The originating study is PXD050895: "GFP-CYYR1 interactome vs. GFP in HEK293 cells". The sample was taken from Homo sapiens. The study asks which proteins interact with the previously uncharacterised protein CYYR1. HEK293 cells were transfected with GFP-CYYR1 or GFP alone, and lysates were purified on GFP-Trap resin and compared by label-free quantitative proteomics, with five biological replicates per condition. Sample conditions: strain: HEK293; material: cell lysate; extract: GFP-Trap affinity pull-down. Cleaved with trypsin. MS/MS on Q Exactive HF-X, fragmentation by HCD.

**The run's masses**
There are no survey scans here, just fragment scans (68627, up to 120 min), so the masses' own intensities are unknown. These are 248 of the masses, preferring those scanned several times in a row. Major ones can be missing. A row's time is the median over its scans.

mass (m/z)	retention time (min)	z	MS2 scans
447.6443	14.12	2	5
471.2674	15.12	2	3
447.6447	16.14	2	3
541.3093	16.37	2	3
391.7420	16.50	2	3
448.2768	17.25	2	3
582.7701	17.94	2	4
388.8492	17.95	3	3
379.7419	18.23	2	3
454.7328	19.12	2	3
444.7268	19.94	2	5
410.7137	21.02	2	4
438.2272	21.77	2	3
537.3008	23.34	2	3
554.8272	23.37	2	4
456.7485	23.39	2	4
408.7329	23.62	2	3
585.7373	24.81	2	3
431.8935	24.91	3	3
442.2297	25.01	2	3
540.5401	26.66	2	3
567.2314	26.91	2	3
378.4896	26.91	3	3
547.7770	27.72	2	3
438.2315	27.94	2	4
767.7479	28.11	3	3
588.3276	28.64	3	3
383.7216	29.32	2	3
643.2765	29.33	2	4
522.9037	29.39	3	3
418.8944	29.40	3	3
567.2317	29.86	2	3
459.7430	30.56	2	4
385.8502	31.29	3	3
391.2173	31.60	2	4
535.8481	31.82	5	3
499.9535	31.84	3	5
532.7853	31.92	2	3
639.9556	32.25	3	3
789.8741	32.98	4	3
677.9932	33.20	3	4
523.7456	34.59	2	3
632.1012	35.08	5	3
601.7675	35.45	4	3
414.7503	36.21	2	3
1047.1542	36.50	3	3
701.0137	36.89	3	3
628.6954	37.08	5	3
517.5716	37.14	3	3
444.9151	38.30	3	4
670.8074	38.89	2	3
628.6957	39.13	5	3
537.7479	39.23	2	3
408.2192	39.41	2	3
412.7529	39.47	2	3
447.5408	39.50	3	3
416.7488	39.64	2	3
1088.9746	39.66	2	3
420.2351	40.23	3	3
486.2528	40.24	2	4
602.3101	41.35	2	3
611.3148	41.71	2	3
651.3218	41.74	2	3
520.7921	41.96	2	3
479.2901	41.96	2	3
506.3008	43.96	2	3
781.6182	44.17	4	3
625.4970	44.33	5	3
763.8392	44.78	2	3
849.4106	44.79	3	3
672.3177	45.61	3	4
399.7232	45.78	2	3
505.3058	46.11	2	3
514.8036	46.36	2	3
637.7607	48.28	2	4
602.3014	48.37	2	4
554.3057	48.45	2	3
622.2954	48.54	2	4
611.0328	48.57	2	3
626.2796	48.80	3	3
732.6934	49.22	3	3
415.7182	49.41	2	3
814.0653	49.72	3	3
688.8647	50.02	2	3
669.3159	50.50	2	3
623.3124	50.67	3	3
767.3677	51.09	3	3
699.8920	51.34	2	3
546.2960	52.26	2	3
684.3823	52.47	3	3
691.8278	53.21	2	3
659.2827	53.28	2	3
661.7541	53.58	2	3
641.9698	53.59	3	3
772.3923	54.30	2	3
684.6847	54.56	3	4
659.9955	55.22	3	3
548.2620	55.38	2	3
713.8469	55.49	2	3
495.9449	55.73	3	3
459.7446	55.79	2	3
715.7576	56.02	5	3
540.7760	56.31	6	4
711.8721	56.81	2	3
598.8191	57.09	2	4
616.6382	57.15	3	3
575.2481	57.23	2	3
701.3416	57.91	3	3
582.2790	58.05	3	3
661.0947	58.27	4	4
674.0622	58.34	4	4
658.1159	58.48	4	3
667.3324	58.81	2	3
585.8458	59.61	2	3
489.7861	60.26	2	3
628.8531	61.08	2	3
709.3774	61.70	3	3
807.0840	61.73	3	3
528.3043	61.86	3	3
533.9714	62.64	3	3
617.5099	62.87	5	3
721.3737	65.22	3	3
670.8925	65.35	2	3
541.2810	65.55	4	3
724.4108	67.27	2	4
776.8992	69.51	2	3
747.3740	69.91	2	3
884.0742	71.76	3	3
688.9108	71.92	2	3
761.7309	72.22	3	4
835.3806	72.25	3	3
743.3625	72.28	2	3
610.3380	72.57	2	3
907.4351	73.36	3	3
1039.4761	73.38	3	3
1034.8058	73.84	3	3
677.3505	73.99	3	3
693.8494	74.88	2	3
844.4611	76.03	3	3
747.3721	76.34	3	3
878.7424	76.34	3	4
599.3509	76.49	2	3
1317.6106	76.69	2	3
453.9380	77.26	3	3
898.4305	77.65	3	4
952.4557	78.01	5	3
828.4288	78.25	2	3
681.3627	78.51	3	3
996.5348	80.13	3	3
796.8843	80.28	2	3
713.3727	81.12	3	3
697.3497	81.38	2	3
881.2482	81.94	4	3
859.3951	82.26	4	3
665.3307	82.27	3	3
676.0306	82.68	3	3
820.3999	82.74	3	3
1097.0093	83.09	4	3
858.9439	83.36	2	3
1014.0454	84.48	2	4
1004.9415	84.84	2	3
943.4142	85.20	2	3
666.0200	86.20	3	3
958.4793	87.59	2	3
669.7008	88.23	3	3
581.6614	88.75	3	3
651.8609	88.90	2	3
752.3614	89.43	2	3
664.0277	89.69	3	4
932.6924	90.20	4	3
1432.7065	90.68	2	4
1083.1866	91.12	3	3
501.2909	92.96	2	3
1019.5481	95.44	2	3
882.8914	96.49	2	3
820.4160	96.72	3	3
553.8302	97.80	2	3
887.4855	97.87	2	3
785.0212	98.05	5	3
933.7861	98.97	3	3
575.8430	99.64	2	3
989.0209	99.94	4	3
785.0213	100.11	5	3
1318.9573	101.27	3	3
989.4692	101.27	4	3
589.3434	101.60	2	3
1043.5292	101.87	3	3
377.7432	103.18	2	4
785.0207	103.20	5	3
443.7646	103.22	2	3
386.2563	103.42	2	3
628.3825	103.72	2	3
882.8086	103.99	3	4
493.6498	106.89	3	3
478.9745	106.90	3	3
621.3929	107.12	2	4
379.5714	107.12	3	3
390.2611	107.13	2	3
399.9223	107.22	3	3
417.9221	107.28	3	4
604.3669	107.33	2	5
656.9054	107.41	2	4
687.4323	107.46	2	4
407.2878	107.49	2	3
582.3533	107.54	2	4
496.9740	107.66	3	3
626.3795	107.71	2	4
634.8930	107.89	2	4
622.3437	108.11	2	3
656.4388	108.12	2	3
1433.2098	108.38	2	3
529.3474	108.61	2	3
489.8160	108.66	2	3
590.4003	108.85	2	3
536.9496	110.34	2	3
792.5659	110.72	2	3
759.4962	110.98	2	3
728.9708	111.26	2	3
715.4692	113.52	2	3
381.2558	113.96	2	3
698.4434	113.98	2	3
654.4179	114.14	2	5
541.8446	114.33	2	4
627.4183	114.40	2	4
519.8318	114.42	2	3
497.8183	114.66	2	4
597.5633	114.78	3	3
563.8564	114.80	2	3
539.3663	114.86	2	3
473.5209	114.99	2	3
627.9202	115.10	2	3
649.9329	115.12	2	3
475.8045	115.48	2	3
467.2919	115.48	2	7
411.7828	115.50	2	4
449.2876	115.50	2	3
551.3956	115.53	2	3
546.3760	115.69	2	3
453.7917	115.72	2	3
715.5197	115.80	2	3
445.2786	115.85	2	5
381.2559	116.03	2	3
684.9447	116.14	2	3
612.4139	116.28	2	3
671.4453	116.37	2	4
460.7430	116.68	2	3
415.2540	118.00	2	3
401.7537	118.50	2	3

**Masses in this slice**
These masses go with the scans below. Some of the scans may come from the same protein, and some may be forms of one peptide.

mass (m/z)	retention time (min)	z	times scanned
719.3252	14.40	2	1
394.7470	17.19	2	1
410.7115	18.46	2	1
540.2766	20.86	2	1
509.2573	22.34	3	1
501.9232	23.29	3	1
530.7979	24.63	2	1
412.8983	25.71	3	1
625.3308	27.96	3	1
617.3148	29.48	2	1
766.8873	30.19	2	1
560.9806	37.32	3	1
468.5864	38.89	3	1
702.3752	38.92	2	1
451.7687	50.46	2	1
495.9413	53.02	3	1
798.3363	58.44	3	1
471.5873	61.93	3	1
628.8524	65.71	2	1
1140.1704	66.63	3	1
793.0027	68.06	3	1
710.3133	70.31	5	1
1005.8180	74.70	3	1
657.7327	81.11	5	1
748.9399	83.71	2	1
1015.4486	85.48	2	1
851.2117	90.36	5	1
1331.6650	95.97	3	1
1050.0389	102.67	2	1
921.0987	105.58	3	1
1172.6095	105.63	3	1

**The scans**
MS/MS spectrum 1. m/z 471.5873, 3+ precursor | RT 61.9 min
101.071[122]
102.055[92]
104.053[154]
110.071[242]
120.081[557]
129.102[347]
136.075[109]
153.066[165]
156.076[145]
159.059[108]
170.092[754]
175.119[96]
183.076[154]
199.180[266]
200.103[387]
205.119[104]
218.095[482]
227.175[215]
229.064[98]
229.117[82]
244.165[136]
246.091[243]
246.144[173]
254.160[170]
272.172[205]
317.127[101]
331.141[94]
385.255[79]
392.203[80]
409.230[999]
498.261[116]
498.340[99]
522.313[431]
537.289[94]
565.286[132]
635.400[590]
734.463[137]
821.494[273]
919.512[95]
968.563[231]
Best hit: NMAQFSVLLPRH - confident
Protein: S-methyl-5'-thioadenosine phosphorylase (MTAP, Q13126)
Peaks accounted for:
- 409.230: y3
- 635.400: y5
- 120.081: imm. F
- 218.095: a2
- 522.313: y4
- 200.103: int. AQ
- 821.494: y7
- 199.180: int. LL-CO
- 246.091: b2
- 110.071: imm. H
- 968.563: y8
- 227.175: int. LL
- 254.160: int. PR
- 104.053: imm. M
- 156.076: y1
- 734.463: y6
- 101.071: imm. Q
- 205.119: y3++
- 317.127: b3
- 229.064: b2-NH3
- 331.141: int. MAQ
- 392.203: y3-NH3

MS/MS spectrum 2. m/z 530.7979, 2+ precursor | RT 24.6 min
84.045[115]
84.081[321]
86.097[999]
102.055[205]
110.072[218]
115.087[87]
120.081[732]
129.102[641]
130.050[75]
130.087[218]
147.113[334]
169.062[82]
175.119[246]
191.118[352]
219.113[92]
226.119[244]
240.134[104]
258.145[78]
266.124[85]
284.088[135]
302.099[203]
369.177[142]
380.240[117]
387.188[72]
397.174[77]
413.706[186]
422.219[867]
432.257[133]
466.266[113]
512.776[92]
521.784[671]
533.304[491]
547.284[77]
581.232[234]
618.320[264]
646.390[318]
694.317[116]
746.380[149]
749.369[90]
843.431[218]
Best hit: EAEKLLTEK - tentative
Protein: Tyrosine-protein phosphatase non-receptor type 11 (PTPN11, Q06124), if the peptide is right
Peaks accounted for:
- 86.097: imm. L/I
- 521.784: p-H2O++
- 129.102: y1-H2O
- 147.113: y1
- 84.081: imm. K-NH3
- 130.087: y1-NH3
- 102.055: a1
- 84.045: imm. E-H2O
- 258.145: y2-H2O
Further peaks fit a co-eluting peptide: EGDLLTKER, 2+, precursor 530.78. Ions: y1 175.119, b3 302.099, y3 432.257, y4 533.304, y5 646.390

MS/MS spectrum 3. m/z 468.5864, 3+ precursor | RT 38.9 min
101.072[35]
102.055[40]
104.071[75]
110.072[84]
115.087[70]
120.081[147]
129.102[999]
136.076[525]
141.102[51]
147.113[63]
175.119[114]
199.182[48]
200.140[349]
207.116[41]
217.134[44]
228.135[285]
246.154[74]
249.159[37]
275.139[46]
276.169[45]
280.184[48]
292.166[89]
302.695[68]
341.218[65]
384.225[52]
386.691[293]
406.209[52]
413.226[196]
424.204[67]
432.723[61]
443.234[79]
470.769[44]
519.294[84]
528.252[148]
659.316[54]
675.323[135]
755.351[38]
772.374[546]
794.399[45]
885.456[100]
Best hit: YKNILPFDHTR - confident
Protein: Tyrosine-protein phosphatase non-receptor type 11 (PTPN11, Q06124)
Peaks accounted for:
- 772.374: y6
- 136.076: imm. Y
- 200.140: int. NI-CO
- 386.691: y6++
- 228.135: int. NI
- 413.226: y3
- 528.252: y4
- 120.081: imm. F
- 675.323: y5
- 175.119: y1
- 885.456: y7
- 292.166: b2
- 519.294: b4
- 110.072: imm. H
- 443.234: y7++
- 341.218: int. NIL
- 406.209: b3
- 275.139: b2-NH3
- 276.169: y2
- 207.116: y3++
- 755.351: y6-NH3

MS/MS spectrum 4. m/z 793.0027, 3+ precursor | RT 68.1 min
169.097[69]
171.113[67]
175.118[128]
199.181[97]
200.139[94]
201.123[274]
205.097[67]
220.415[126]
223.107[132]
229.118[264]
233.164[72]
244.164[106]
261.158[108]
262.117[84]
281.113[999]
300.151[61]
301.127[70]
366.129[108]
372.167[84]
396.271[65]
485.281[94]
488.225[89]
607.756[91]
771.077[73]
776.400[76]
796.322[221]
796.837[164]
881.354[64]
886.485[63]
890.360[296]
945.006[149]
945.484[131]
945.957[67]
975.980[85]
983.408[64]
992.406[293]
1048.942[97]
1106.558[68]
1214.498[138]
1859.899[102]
Best hit: VEAKKEESEESDDDMGFGLFD - fairly confident
Protein: Large ribosomal subunit protein P1 (RPLP1, P05386)
Peaks accounted for:
- 281.113: y2
- 890.360: b16++
- 992.406: b18++
- 201.123: a2
- 229.118: b2
- 796.322: b14++
- 261.158: int. LF
- 1048.942: b19++
- 200.139: int. AK
- 262.117: int. GFG
- 233.164: int. LF-CO
- 171.113: int. GL
- 205.097: int. GF
- 881.354: b16-H2O++
- 983.408: b18-H2O++
- 300.151: b3

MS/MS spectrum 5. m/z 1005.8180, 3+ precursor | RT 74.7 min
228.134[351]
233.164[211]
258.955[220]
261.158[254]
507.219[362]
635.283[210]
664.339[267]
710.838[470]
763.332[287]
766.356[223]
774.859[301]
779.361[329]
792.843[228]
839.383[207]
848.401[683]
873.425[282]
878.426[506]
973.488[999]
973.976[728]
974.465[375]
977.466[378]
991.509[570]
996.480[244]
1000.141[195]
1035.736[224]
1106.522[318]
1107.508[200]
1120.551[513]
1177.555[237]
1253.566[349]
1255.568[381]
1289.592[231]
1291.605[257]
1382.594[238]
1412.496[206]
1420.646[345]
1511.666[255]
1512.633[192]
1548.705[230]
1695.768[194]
Best hit: LAETTDKVKQGFWEEFETLQQQECK - fairly confident
Protein: Tyrosine-protein phosphatase non-receptor type 11 (PTPN11, Q06124)
Peaks accounted for:
- 977.466: y8
- 507.219: y4
- 1253.566: y10
- 1106.522: y9
- 763.332: y6
- 873.425: b15-NH3++
- 1511.666: y12
- 1382.594: y11
- 635.283: y5
- 1000.141: p-NH3+++

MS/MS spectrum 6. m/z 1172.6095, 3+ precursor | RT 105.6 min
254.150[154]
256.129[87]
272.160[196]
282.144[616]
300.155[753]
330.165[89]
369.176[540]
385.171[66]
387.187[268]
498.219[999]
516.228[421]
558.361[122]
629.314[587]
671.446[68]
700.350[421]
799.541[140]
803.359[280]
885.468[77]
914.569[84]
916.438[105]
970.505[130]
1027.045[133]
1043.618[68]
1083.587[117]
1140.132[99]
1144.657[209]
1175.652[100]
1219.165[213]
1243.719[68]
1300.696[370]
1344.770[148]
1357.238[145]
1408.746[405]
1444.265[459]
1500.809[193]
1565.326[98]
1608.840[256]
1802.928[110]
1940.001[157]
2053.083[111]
Best hit: (+42.01)-ASVSELACIYSALILHDDEVTVTEDKINALIK - confident
Protein: Large ribosomal subunit protein P1 (RPLP1, P05386)
Peaks accounted for:
- 498.219: b5-H2O
- 300.155: b3
- 282.144: b3-H2O
- 629.314: b6
- 369.176: b4-H2O
- 1444.265: y26++
- 516.228: b5
- 700.350: b7
- 1408.746: y25++
- 1300.696: y23++
- 803.359: b8
- 387.187: b4
- 1608.840: y29++
- 1219.165: y22++
- 1144.657: y10
- 272.160: a3
- 1500.809: y27++
- 1940.001: y17
- 1344.770: y12
- 1357.238: y24++
- 799.541: y7
- 1027.045: y18++
- 970.505: y17++
- 558.361: y5
- 1083.587: y19++
- 2053.083: y18
- 1802.928: y16
- 916.438: b9
- 1175.652: y21++
- 1140.132: y20++
- 1565.326: y28++
- 330.165: int. SEL
- 914.569: y8
- 671.446: y6
- 1243.719: y11
- 1043.618: y9

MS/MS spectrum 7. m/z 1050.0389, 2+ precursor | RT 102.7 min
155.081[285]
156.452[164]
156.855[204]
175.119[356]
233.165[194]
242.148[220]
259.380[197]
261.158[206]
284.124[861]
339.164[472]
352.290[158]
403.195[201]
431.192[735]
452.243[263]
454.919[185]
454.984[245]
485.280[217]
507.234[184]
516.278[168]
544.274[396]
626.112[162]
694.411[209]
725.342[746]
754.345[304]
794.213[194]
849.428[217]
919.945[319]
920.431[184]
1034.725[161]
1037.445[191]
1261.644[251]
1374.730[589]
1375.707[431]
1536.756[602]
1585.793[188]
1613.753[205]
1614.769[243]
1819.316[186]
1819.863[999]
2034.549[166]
Best hit: FKFEEPLLQEIPGEFIY - tentative
Protein: Serine/threonine-protein kinase 17A (STK17A, Q9UEE5), if the peptide is right
Peaks accounted for:
- 725.342: y6
- 1374.730: b11
- 1261.644: b10

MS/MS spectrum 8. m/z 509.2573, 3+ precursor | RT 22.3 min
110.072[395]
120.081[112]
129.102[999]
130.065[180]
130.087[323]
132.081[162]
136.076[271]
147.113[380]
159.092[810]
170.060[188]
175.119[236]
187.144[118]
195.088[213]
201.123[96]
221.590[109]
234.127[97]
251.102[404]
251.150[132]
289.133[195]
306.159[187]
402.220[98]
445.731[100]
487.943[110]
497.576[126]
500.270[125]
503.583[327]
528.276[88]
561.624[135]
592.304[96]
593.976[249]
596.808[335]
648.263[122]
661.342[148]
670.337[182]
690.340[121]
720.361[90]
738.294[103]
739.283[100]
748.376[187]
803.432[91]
Best hit: WFHGHLSGKEAEK - confident
Protein: Tyrosine-protein phosphatase non-receptor type 11 (PTPN11, Q06124)
Peaks accounted for:
- 129.102: y1-H2O
- 159.092: imm. W
- 110.072: imm. H
- 147.113: y1
- 596.808: y11++
- 503.583: p-NH3+++
- 130.087: y1-NH3
- 195.088: int. HG
- 748.376: y7
- 306.159: a2
- 670.337: y12++
- 661.342: y6
- 251.150: int. HL
- 690.340: b12++
- 120.081: imm. F
- 201.123: int. LS
- 528.276: y10++

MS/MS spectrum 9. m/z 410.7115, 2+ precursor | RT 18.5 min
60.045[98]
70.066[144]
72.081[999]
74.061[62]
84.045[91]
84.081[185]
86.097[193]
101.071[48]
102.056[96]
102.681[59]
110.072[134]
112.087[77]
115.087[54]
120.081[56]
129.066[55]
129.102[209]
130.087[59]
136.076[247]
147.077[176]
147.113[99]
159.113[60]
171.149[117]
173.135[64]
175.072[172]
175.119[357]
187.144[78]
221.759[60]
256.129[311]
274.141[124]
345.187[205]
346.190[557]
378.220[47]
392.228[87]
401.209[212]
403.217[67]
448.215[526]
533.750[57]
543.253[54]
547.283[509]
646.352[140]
Best hit: SSVVGSER - fairly confident
Protein: NF-kappa-B essential modulator (IKBKG, Q9Y6K9)
Peaks accounted for:
- 72.081: imm. V
- 448.215: y4
- 547.283: y5
- 175.119: y1
- 256.129: b3-H2O
- 147.077: a2
- 175.072: b2
- 646.352: y6
- 274.141: b3
- 60.045: a1
- 102.056: imm. E
- 84.045: imm. E-H2O
- 112.087: imm. R-NH3

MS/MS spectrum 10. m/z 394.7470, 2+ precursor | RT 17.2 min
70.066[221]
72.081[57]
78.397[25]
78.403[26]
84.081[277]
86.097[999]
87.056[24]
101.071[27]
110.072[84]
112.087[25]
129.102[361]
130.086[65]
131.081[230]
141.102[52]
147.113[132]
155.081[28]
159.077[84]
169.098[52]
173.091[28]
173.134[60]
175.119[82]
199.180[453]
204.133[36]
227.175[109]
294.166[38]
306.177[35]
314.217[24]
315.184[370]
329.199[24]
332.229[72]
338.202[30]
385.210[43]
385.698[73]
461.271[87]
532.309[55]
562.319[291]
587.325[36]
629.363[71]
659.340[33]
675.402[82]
Best hit: LLTEKGK - confident
Protein: Tyrosine-protein phosphatase non-receptor type 11 (PTPN11, Q06124)
Peaks accounted for:
- 86.097: imm. L/I
- 199.180: a2
- 129.102: y1-H2O
- 562.319: y5
- 84.081: imm. K-NH3
- 147.113: y1
- 227.175: b2
- 461.271: y4
- 675.402: y6
- 332.229: y3
- 130.086: y1-NH3
- 204.133: y2
- 338.202: y6++
- 329.199: y6-H2O++
- 314.217: y3-H2O

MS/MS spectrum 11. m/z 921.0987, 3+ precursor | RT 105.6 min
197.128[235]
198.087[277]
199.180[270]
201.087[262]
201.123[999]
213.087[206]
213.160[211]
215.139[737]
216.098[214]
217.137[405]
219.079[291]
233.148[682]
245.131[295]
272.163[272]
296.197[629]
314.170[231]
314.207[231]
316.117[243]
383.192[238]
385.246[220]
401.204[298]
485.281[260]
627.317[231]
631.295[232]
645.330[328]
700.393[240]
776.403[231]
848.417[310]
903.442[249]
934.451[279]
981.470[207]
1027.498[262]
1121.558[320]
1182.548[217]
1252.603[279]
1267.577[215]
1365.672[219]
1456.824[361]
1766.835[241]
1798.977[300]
Best hit: ISLAEMLEDLHISQDATGEEGASMLT - fairly confident
Protein: 60S ribosomal export protein NMD3 (NMD3, Q96D46)
Peaks accounted for:
- 201.123: b2
- 215.139: y2-H2O
- 233.148: y2
- 296.197: b3-H2O
- 217.137: int. ML-CO
- 645.330: b6
- 848.417: b15++
- 401.204: int. SLAE
- 245.131: int. ML
- 219.079: int. SM
- 934.451: b17++
- 1252.603: b11
- 198.087: int. SQ-H2O
- 201.087: int. AE
- 1027.498: b19++
- 1766.835: b16
- 314.207: b3
- 314.170: int. LAE
- 627.317: b6-H2O
- 385.246: b4
- 216.098: int. SQ

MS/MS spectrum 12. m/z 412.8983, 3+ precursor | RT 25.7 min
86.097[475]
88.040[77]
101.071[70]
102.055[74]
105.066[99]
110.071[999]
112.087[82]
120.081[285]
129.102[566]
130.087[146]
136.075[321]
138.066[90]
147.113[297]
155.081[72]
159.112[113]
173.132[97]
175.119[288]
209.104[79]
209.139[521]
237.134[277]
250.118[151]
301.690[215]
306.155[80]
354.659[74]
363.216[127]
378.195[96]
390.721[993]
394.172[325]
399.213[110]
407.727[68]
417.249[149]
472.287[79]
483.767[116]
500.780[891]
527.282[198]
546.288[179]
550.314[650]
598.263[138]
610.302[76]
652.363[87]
Best hit: HVSVPDRITGR - confident
Protein: Asparagine synthetase domain-containing protein 1 (ASNSD1, Q9NWL6)
Peaks accounted for:
- 110.071: imm. H
- 500.780: y9++
- 550.314: y10++
- 209.139: a2
- 86.097: imm. L/I
- 175.119: y1
- 237.134: b2
- 301.690: y5++
- 399.213: y7-NH3++
- 112.087: imm. R-NH3
- 306.155: b3-H2O
- 88.040: imm. D
- 407.727: y7++

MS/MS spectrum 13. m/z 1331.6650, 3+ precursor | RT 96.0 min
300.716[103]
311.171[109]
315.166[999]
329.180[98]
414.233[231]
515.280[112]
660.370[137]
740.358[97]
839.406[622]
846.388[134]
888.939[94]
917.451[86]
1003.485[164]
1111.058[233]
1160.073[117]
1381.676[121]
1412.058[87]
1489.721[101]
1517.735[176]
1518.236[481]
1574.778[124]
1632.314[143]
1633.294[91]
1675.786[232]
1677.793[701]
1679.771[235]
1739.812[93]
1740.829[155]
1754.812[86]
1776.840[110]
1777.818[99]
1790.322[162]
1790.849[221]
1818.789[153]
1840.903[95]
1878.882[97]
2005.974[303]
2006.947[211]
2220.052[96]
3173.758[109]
Best hit: SVQVTESDLGSESELLVTIGATVPTGFEQTAADEVREK - fairly confident
Protein: tRNA (guanine(6)-N(2))-methyltransferase THUMP3 (THUMPD3, Q9BV44)
Peaks accounted for:
- 315.166: b3
- 1677.793: y15
- 839.406: y15++
- 1518.236: y29++ isotope
- 2005.974: y19
- 414.233: b4
- 1517.735: y29++
- 1003.485: y19++
- 660.370: y5
- 846.388: b8
- 1160.073: y22++
- 515.280: b5
- 311.171: int. QVT-H2O
- 329.180: int. QVT
- 740.358: y13++
- 888.939: y16++
- 917.451: y8

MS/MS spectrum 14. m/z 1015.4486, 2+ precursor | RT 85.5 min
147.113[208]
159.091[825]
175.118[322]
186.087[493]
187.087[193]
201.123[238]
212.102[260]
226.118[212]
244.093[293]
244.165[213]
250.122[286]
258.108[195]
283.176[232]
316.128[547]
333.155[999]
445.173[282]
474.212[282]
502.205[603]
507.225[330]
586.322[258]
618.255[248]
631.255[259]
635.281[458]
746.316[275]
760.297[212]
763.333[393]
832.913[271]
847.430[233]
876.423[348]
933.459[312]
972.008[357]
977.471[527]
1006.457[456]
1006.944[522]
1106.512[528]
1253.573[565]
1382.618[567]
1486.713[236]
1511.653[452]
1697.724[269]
Against scan 5, the neutral mass is about 985.55 Da lighter. Shared peaks include scan 5's y4, y5, y6, y8, y9, y10, y11 and y12.
Best hit: QGFWEEFETLQQQECK - confident
Protein: Tyrosine-protein phosphatase non-receptor type 11 (PTPN11, Q06124)
Peaks accounted for:
- 333.155: b3
- 159.091: imm. W
- 502.205: b4-NH3
- 1382.618: y11
- 1253.573: y10
- 316.128: b3-NH3
- 1106.512: y9
- 977.471: y8
- 1006.944: p-NH3++
- 186.087: b2
- 635.281: y5
- 1006.457: p-H2O++
- 1511.653: y12
- 763.333: y6
- 876.423: y7
- 507.225: y4
- 250.122: y2
- 445.173: int. WEE
- 746.316: y6-NH3
- 1697.724: y13
- 631.255: b5-NH3
- 618.255: y5-NH3
- 760.297: b6-NH3
- 147.113: y1
- 258.108: int. QE

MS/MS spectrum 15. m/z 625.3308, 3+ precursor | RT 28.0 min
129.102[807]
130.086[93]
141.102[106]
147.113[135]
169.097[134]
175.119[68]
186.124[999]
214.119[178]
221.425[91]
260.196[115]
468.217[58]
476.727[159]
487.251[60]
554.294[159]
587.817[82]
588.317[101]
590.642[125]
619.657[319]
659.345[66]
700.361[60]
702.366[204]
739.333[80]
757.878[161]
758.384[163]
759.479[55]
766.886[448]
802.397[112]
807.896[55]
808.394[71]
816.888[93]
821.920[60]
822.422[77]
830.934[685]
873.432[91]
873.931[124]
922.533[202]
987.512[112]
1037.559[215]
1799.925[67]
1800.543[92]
Best hit: NVKESAAHDYTLRELK - confident
Protein: Tyrosine-protein phosphatase non-receptor type 11 (PTPN11, Q06124)
Peaks accounted for:
- 186.124: a2
- 129.102: y1-H2O
- 830.934: y14++
- 766.886: y13++
- 619.657: p-NH3+++
- 1037.559: y8
- 702.366: y12++
- 922.533: y7
- 214.119: b2
- 758.384: y13-H2O++ isotope
- 757.878: y13-H2O++
- 476.727: b9++
- 554.294: y14+++
- 147.113: y1
- 260.196: y2
- 588.317: y9++ isotope
- 130.086: y1-NH3
- 587.817: y9++
- 822.422: y14-NH3++
- 808.394: b14++ isotope
- 700.361: b7
- 468.217: b9-NH3++
- 807.896: b14++

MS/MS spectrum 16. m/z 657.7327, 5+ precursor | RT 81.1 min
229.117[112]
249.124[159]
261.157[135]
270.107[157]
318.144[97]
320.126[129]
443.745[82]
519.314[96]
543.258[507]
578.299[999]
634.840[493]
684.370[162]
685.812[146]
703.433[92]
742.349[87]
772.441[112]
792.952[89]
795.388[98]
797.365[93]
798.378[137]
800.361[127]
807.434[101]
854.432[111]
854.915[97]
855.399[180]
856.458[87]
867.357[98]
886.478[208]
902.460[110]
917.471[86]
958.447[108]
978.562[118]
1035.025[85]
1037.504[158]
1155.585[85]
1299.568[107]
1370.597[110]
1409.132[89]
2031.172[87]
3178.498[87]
Best hit: THLGHLLNPGDLVLGFDLANCNLNDEHVNK via the M+2 peak - fairly confident
Protein: 60S ribosomal export protein NMD3 (NMD3, Q96D46)
Peaks accounted for:
- 578.299: b11++
- 634.840: b12++
- 886.478: b8
- 855.399: y7
- 684.370: b13++
- 270.107: int. PGD
- 685.812: y12++
- 261.157: y2
- 772.441: b7
- 229.117: int. DL
- 1370.597: y12
- 958.447: y17++
- 1299.568: y11
- 742.349: y13++
- 1155.585: b11
- 443.745: b8++

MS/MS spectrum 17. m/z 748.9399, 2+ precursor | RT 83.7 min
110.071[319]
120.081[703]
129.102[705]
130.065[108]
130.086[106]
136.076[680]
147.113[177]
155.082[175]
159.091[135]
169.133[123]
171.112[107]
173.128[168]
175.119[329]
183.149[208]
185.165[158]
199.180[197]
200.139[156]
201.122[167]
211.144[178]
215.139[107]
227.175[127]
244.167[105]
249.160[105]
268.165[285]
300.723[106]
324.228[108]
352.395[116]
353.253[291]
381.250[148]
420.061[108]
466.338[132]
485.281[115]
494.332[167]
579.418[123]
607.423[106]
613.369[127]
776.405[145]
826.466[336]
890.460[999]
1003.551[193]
Best hit: LLGPLLPASDLM(+15.99)LK - fairly confident
Protein: Glucocorticoid-induced transcript 1 protein (GLCCI1, Q86VQ1)
Peaks accounted for:
- 890.460: y8
- 129.102: y1-H2O
- 826.466: y8-CH4SO
- 353.253: a4
- 268.165: int. LGP
- 199.180: a2
- 1003.551: y9
- 147.113: y1
- 494.332: b5
- 381.250: b4
- 466.338: a5
- 227.175: b2
- 324.228: int. PLL
- 130.086: y1-NH3
- 607.423: b6

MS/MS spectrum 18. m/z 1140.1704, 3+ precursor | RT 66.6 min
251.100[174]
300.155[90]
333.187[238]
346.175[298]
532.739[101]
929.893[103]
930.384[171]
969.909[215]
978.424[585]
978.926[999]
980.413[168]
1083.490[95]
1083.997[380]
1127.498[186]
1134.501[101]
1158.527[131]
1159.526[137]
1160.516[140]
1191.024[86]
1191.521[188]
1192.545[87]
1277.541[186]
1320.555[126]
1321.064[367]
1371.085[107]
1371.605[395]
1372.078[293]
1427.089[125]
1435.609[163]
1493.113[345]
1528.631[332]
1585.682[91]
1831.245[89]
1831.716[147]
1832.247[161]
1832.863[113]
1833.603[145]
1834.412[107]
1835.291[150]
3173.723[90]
Best hit: YSLADQTSGDQSPLPPCT(-18.01)PTPPCAEM(+15.99)REDSAR - doubtful or YSLADQTSGDQSPLPPCTPT(-18.01)PPCAEM(+15.99)REDSAR - doubtful or YSLADQTSGDQSPLPPCTPTPPCAE(-18.01)M(+15.99)REDSAR - doubtful or YSLADQTSGDQSPLPPCTPTPPCAEM(+15.99)RE(-18.01)DSAR - doubtful
Protein: Tyrosine-protein phosphatase non-receptor type 11 (PTPN11, Q06124), if the peptide is right
Peaks accounted for, taking the likeliest candidate:
- 978.926: y18++ isotope
- 978.424: y18++
- 1321.064: y25++ isotope
- 346.175: b3-H2O
- 333.187: y3
- 969.909: y18-NH3++
- 1191.521: y22++ isotope
- 251.100: b2
- 1320.555: y25++
- 1371.085: y26++
- 929.893: y17++
- 1134.501: p-NH3+++
- 1083.490: y20++
- 300.155: int. LAD
- 1191.024: y22++

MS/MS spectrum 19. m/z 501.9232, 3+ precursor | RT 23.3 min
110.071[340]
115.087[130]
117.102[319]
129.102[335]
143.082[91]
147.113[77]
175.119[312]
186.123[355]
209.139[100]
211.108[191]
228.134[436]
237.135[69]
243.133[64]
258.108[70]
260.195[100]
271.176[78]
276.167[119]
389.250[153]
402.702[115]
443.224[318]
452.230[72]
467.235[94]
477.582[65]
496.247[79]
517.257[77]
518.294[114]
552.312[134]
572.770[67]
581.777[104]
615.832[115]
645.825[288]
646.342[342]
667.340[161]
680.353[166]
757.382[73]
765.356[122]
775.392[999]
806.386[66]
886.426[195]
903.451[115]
Against scan 15, this peptide measures about 370.22 Da lighter. Moved by the same mass, divided by the ion's charge: that scan's y7 to 552.312 (y4 here), y8 to 667.340 (y5 here), y9++ to 402.702 (y6++ here), y12++ to 517.257 (y9++ here), y13++ to 581.777 (y10++ here).
Best hit: NVKESAAHDYTLR - confident
Protein: Tyrosine-protein phosphatase non-receptor type 11 (PTPN11, Q06124)
Peaks accounted for:
- 186.123: a2
- 110.071: imm. H
- 175.119: y1
- 645.825: y11++
- 667.340: y5
- 389.250: y3
- 552.312: y4
- 402.702: y6++
- 581.777: y10++
- 496.247: p-NH3+++
- 271.176: y2-NH3
- 517.257: y9++
- 572.770: y10-H2O++

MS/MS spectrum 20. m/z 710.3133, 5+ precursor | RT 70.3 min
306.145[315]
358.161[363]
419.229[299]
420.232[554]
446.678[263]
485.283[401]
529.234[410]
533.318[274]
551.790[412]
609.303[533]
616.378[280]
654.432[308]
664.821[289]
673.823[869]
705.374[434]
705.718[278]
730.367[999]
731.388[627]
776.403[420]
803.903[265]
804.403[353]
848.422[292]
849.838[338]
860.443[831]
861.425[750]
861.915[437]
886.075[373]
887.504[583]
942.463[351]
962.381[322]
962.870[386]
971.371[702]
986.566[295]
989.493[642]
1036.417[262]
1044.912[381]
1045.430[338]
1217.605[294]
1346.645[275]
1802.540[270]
Best hit: unidentified

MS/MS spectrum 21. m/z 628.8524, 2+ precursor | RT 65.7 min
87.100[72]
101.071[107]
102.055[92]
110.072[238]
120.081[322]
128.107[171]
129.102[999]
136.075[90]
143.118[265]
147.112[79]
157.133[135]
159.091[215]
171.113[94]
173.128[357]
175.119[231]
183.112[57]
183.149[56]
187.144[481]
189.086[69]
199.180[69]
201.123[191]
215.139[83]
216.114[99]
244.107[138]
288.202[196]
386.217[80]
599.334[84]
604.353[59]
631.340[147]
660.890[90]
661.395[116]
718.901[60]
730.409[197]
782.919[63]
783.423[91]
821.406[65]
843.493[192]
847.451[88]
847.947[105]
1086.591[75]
Best hit: GIGWLVAQEGVK - fairly confident
Protein: Asparagine synthetase domain-containing protein 1 (ASNSD1, Q9NWL6)
Peaks accounted for:
- 129.102: y1-H2O
- 143.118: a2
- 159.091: imm. W
- 730.409: y7
- 843.493: y8
- 631.340: y6
- 101.071: imm. Q
- 171.113: b2
- 102.055: imm. E
- 147.112: y1
- 1086.591: y10

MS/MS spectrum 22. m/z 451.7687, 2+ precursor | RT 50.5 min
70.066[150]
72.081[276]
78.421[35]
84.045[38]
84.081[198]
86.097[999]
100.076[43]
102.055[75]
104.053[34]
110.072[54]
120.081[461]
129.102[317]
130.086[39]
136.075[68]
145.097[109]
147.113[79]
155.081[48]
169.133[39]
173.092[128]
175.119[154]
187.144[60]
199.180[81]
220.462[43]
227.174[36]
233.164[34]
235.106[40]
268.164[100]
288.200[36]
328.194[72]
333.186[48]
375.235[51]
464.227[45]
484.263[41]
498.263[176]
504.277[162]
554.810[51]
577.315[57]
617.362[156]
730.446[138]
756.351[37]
Best hit: ATLLESIR - confident
Protein: WASH complex subunit 1 (WASHC1, A8K0Z3) (or a close relative)
Peaks accounted for:
- 86.097: imm. L/I
- 504.277: y4
- 617.362: y5
- 175.119: y1
- 730.446: y6
- 173.092: b2
- 145.097: a2
- 268.164: b3-H2O
- 199.180: int. LL-CO
- 102.055: imm. E
- 375.235: y3
- 155.081: b2-H2O
- 84.045: imm. E-H2O
- 288.200: y2
- 227.174: int. LL

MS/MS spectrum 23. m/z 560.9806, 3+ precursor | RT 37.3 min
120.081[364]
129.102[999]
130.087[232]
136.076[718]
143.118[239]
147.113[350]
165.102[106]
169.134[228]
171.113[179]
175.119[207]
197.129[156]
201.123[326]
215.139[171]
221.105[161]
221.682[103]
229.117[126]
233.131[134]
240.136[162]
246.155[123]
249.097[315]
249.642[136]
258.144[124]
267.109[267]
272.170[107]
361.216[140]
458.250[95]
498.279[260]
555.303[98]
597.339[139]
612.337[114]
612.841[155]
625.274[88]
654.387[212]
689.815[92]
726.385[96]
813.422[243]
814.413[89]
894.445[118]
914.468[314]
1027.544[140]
Best hit: KELSPVLTSEVHSVR - confident
Protein: Integrator complex subunit 13 (INTS13, Q9NVM9)
Peaks accounted for:
- 914.468: y8
- 498.279: y4
- 813.422: y7
- 654.387: b6
- 175.119: y1
- 240.136: b2-H2O
- 612.841: y11++ isotope
- 361.216: y3
- 1027.544: y9
- 597.339: y5
- 249.642: y4++
- 258.144: b2
- 612.337: y11++
- 555.303: b5
- 726.385: y6
- 458.250: b4

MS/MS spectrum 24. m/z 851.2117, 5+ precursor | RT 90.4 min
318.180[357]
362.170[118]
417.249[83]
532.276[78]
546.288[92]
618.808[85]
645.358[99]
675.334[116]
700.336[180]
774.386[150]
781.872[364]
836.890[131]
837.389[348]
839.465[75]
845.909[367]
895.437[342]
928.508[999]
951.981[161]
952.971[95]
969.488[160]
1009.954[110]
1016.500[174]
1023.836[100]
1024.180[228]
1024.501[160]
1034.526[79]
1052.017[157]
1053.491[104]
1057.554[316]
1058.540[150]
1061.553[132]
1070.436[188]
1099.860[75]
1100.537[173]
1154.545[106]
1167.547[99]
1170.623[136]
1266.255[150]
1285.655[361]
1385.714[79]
Best hit: IQNTGDYYDLYGGEKFATLAELVQYYMEHHGQLKEK - fairly confident
Protein: Tyrosine-protein phosphatase non-receptor type 11 (PTPN11, Q06124)
Peaks accounted for:
- 845.909: y13++
- 781.872: y12++
- 837.389: y13-NH3++
- 895.437: y14++
- 1070.436: b9
- 700.336: y11++
- 1016.500: y16++
- 951.981: y15++
- 969.488: y25+++
- 1052.017: y17++
- 1061.553: y27+++
- 836.890: y13-H2O++
- 1009.954: b18-H2O++
- 1023.836: y26+++
- 618.808: y10++
- 1099.860: y28+++
- 839.465: y7
Further peaks fit a co-eluting peptide: AVFVDLEPTVIDEVR, 2+, precursor 851.46. Ions: b3 318.180, b4 417.249, b5 532.276, b6 645.358, y8 928.508, y9 1057.554, y11 1285.655

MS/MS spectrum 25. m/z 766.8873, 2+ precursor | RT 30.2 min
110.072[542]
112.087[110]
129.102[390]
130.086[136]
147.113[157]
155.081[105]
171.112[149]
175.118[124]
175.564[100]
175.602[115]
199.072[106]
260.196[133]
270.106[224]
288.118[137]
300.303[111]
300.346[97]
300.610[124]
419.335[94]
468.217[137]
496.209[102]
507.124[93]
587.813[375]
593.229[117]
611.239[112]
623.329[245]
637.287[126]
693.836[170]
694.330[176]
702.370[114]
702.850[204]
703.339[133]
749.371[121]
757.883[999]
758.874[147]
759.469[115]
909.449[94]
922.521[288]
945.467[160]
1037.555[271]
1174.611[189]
Compared with scan 15, the neutral mass is about 341.21 Da lighter. The peaks in common include that scan's y1, y2, y7, y8, y9++ and y12++. Moved by the same mass, divided by the ion's charge: scan 15's b14++ to 637.287 (b11++ here).
Best hit: ESAAHDYTLRELK - confident
Protein: Tyrosine-protein phosphatase non-receptor type 11 (PTPN11, Q06124)
Peaks accounted for:
- 757.883: p-H2O++
- 110.072: imm. H
- 129.102: y1-H2O
- 587.813: y9++
- 922.521: y7
- 1037.555: y8
- 623.329: y10++
- 270.106: b3-H2O
- 1174.611: y9
- 693.836: b12++
- 147.113: y1
- 288.118: b3
- 468.217: a5
- 130.086: y1-NH3
- 260.196: y2
- 637.287: b11++
- 593.229: b6-H2O
- 759.469: y6
- 702.370: y12++
- 611.239: b6
- 112.087: imm. R-NH3
- 199.072: b2-H2O
- 496.209: b5

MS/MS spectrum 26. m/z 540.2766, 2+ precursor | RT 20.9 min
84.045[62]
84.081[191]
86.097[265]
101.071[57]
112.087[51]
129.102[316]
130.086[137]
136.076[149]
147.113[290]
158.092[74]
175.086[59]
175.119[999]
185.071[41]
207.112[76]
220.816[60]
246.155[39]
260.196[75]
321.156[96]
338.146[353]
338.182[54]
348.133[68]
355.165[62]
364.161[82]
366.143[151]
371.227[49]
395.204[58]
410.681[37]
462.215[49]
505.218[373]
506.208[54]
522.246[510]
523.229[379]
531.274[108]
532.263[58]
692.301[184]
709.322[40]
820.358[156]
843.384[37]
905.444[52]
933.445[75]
Best hit: QRYEDQLK - fairly confident
Protein: ATPase family AAA domain-containing protein 3A (ATAD3A, Q9NVI7) (or a close relative)
Peaks accounted for:
- 129.102: y1-H2O
- 147.113: y1
- 86.097: imm. L/I
- 84.081: imm. K-NH3
- 692.301: b5
- 820.358: b6
- 136.076: imm. Y
- 130.086: y1-NH3
- 531.274: p-H2O++
- 933.445: b7
- 260.196: y2
- 84.045: imm. E-H2O
- 101.071: a1
- 905.444: a7
- 112.087: imm. R-NH3
- 371.227: y3-NH3
- 410.681: b6++

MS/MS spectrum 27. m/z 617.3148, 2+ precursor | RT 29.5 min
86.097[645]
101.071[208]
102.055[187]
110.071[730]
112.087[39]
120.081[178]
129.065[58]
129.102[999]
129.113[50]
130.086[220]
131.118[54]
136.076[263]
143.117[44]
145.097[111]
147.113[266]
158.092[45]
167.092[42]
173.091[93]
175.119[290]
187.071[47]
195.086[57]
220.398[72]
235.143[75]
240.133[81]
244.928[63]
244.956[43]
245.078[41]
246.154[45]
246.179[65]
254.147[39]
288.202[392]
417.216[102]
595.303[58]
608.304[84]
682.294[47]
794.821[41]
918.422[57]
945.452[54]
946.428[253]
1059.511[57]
Best hit: ATVEREMELR - fairly confident
Protein: ATPase family AAA domain-containing protein 3A (ATAD3A, Q9NVI7) (or a close relative)
Peaks accounted for:
- 86.097: imm. L/I
- 288.202: y2
- 175.119: y1
- 946.428: b8
- 102.055: imm. E
- 145.097: a2
- 417.216: y6++
- 173.091: b2
- 608.304: p-H2O++
- 1059.511: b9
- 945.452: y7-NH3
- 129.113: imm. R
- 158.092: y1-NH3
- 112.087: imm. R-NH3
- 254.147: b3-H2O

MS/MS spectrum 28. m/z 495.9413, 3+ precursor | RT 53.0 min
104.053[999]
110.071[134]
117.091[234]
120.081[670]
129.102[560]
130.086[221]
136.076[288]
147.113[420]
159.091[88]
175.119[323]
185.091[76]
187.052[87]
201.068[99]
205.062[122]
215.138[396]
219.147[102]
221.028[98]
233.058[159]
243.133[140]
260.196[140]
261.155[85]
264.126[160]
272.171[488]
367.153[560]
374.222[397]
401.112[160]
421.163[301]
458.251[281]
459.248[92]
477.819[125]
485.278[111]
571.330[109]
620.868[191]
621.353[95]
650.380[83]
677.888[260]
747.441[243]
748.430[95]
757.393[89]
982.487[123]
Best hit: MNSDRVPDVVLIK - fairly confident
Protein: 60S ribosomal export protein NMD3 (NMD3, Q96D46)
Peaks accounted for:
- 104.053: imm. M
- 129.102: y1-H2O
- 147.113: y1
- 677.888: y12++
- 130.086: y1-NH3
- 620.868: y11++
- 260.196: y2

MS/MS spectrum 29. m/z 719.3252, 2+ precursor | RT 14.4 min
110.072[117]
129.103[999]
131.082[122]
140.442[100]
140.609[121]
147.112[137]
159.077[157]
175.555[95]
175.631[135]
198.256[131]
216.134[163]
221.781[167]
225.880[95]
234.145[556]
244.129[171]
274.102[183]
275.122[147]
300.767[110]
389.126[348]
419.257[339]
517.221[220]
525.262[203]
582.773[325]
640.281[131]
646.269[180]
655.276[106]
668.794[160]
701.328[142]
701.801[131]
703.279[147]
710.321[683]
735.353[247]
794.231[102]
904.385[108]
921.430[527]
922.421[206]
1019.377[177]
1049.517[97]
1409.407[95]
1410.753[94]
Best hit: TGDDKGESNDGKSK - confident
Protein: Tyrosine-protein phosphatase non-receptor type 11 (PTPN11, Q06124)
Peaks accounted for:
- 129.103: y1-H2O
- 710.321: p-H2O++
- 234.145: y2
- 921.430: y9
- 389.126: b4
- 419.257: y4
- 582.773: y11++
- 735.353: y7
- 517.221: b5
- 525.262: y10++
- 274.102: b3
- 646.269: b13++
- 1019.377: b10
- 244.129: int. DK
- 216.134: y2-H2O
- 668.794: y13++
- 159.077: b2
- 703.279: b7
- 147.112: y1
- 640.281: y12++
- 131.082: a2
- 904.385: y9-NH3
- 1049.517: y10

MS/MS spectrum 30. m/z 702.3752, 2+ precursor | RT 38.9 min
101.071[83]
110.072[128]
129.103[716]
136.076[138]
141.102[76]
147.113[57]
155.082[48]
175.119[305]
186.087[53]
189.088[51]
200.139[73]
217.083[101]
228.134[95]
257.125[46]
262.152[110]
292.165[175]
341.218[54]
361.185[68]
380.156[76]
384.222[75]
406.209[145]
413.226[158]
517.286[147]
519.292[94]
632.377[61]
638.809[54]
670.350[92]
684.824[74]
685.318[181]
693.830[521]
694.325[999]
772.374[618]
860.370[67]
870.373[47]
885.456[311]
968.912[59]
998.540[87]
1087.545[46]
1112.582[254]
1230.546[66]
Same neutral mass as scan 3, in a different charge state and at about the same time. Shared peaks include that scan's b2, b3, b4, y1, y3, y6 and y7.
Best hit: YKNILPFDHTR - confident
Protein: Tyrosine-protein phosphatase non-receptor type 11 (PTPN11, Q06124)
Peaks accounted for:
- 772.374: y6
- 885.456: y7
- 175.119: y1
- 1112.582: y9
- 292.165: b2
- 413.226: y3
- 406.209: b3
- 136.076: imm. Y
- 110.072: imm. H
- 519.292: b4
- 998.540: y8
- 632.377: b5
- 341.218: int. NIL

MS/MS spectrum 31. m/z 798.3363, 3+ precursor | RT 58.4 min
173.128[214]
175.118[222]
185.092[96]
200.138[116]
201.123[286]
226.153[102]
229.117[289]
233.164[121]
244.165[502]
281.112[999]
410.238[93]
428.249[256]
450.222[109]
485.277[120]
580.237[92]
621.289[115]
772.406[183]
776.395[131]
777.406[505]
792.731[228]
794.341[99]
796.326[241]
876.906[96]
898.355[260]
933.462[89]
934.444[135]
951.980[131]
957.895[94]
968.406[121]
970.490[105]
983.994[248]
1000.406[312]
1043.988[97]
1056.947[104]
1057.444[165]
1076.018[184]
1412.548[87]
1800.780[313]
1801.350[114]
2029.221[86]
Relative to scan 4, this peptide measures about 16.00 Da heavier. Shared peaks include that scan's b2, b14++ and y2. Moved by the same mass, divided by the ion's charge: that scan's b16++ to 898.355, b18++ to 1000.406, b19++ to 1056.947.
Best hit: VEAKKEESEESDDDM(+15.99)GFGLFD - fairly confident
Protein: Large ribosomal subunit protein P1 (RPLP1, P05386)
Peaks accounted for:
- 281.112: y2
- 1000.406: b18++
- 229.117: b2
- 201.123: a2
- 898.355: b16++
- 428.249: b4
- 796.326: b14++
- 1057.444: b19++ isotope
- 1056.947: b19++
- 410.238: b4-H2O

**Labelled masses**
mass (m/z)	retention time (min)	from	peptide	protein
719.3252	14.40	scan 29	TGDDKGESNDGKSK	PTPN11
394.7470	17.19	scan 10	LLTEKGK	PTPN11
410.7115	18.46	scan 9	SSVVGSER	IKBKG
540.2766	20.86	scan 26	QRYEDQLK	ATAD3A (or a close relative)
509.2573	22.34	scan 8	WFHGHLSGKEAEK	PTPN11
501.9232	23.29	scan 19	NVKESAAHDYTLR	PTPN11
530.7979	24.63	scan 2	EAEKLLTEK (uncertain)	PTPN11, if the peptide is right
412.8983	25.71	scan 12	HVSVPDRITGR	ASNSD1
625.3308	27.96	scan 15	NVKESAAHDYTLRELK	PTPN11
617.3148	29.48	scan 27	ATVEREMELR	ATAD3A (or a close relative)
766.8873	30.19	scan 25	ESAAHDYTLRELK	PTPN11
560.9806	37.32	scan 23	KELSPVLTSEVHSVR	INTS13
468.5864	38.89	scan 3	YKNILPFDHTR	PTPN11
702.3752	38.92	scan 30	YKNILPFDHTR	PTPN11
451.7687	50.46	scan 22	ATLLESIR	WASHC1 (or a close relative)
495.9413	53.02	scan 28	MNSDRVPDVVLIK	NMD3
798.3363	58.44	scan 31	VEAKKEESEESDDDM(+15.99)GFGLFD	RPLP1
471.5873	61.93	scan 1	NMAQFSVLLPRH	MTAP
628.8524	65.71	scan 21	GIGWLVAQEGVK	ASNSD1
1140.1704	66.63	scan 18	YSLADQTSGDQSPLPPCT(-18.01)PTPPCAEM(+15.99)REDSAR (only a guess)	PTPN11, if the peptide is right
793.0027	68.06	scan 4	VEAKKEESEESDDDMGFGLFD	RPLP1
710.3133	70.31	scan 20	unknown	-
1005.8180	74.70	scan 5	LAETTDKVKQGFWEEFETLQQQECK	PTPN11
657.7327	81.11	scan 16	THLGHLLNPGDLVLGFDLANCNLNDEHVNK via the M+2 peak	NMD3
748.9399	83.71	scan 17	LLGPLLPASDLM(+15.99)LK	GLCCI1
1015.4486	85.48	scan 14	QGFWEEFETLQQQECK	PTPN11
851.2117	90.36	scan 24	IQNTGDYYDLYGGEKFATLAELVQYYMEHHGQLKEK	PTPN11
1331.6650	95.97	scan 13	SVQVTESDLGSESELLVTIGATVPTGFEQTAADEVREK	THUMPD3
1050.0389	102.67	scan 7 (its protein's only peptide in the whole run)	FKFEEPLLQEIPGEFIY (uncertain)	STK17A, if the peptide is right (rests on one peptide)
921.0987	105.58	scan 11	ISLAEMLEDLHISQDATGEEGASMLT	NMD3
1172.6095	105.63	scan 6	(+42.01)-ASVSELACIYSALILHDDEVTVTEDKINALIK	RPLP1

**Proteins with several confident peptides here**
- Scans 3, 5, 8, 10, 14, 15, 19, 24, 25, 29 and 30: 10 peptides of Tyrosine-protein phosphatase non-receptor type 11 (PTPN11, Q06124). These scans cover residues 56-91, 112-131, 153-166, 236-260, 279-289 and 387-402 of its 593 residues. Scans 2 and 18 may belong here too.
- Scans 4, 6 and 31: 2 peptides of Large ribosomal subunit protein P1 (RPLP1, P05386). These scans cover residues 2-33 and 94-114 of its 114 residues.
- Scans 11, 16 and 28: 3 peptides of 60S ribosomal export protein NMD3 (NMD3, Q96D46). These scans cover residues 363-405 and 478-503 of its 503 residues.
- Scans 12 and 21: 2 peptides of Asparagine synthetase domain-containing protein 1 (ASNSD1, Q9NWL6). These scans cover residues 400-410 and 470-481 of its 643 residues.
- Scans 26 and 27: 2 peptides of ATPase family AAA domain-containing protein 3A (ATAD3A, Q9NVI7). These scans cover residues 139-146 and 172-181 of its 586 residues. Each could also come from a close relative.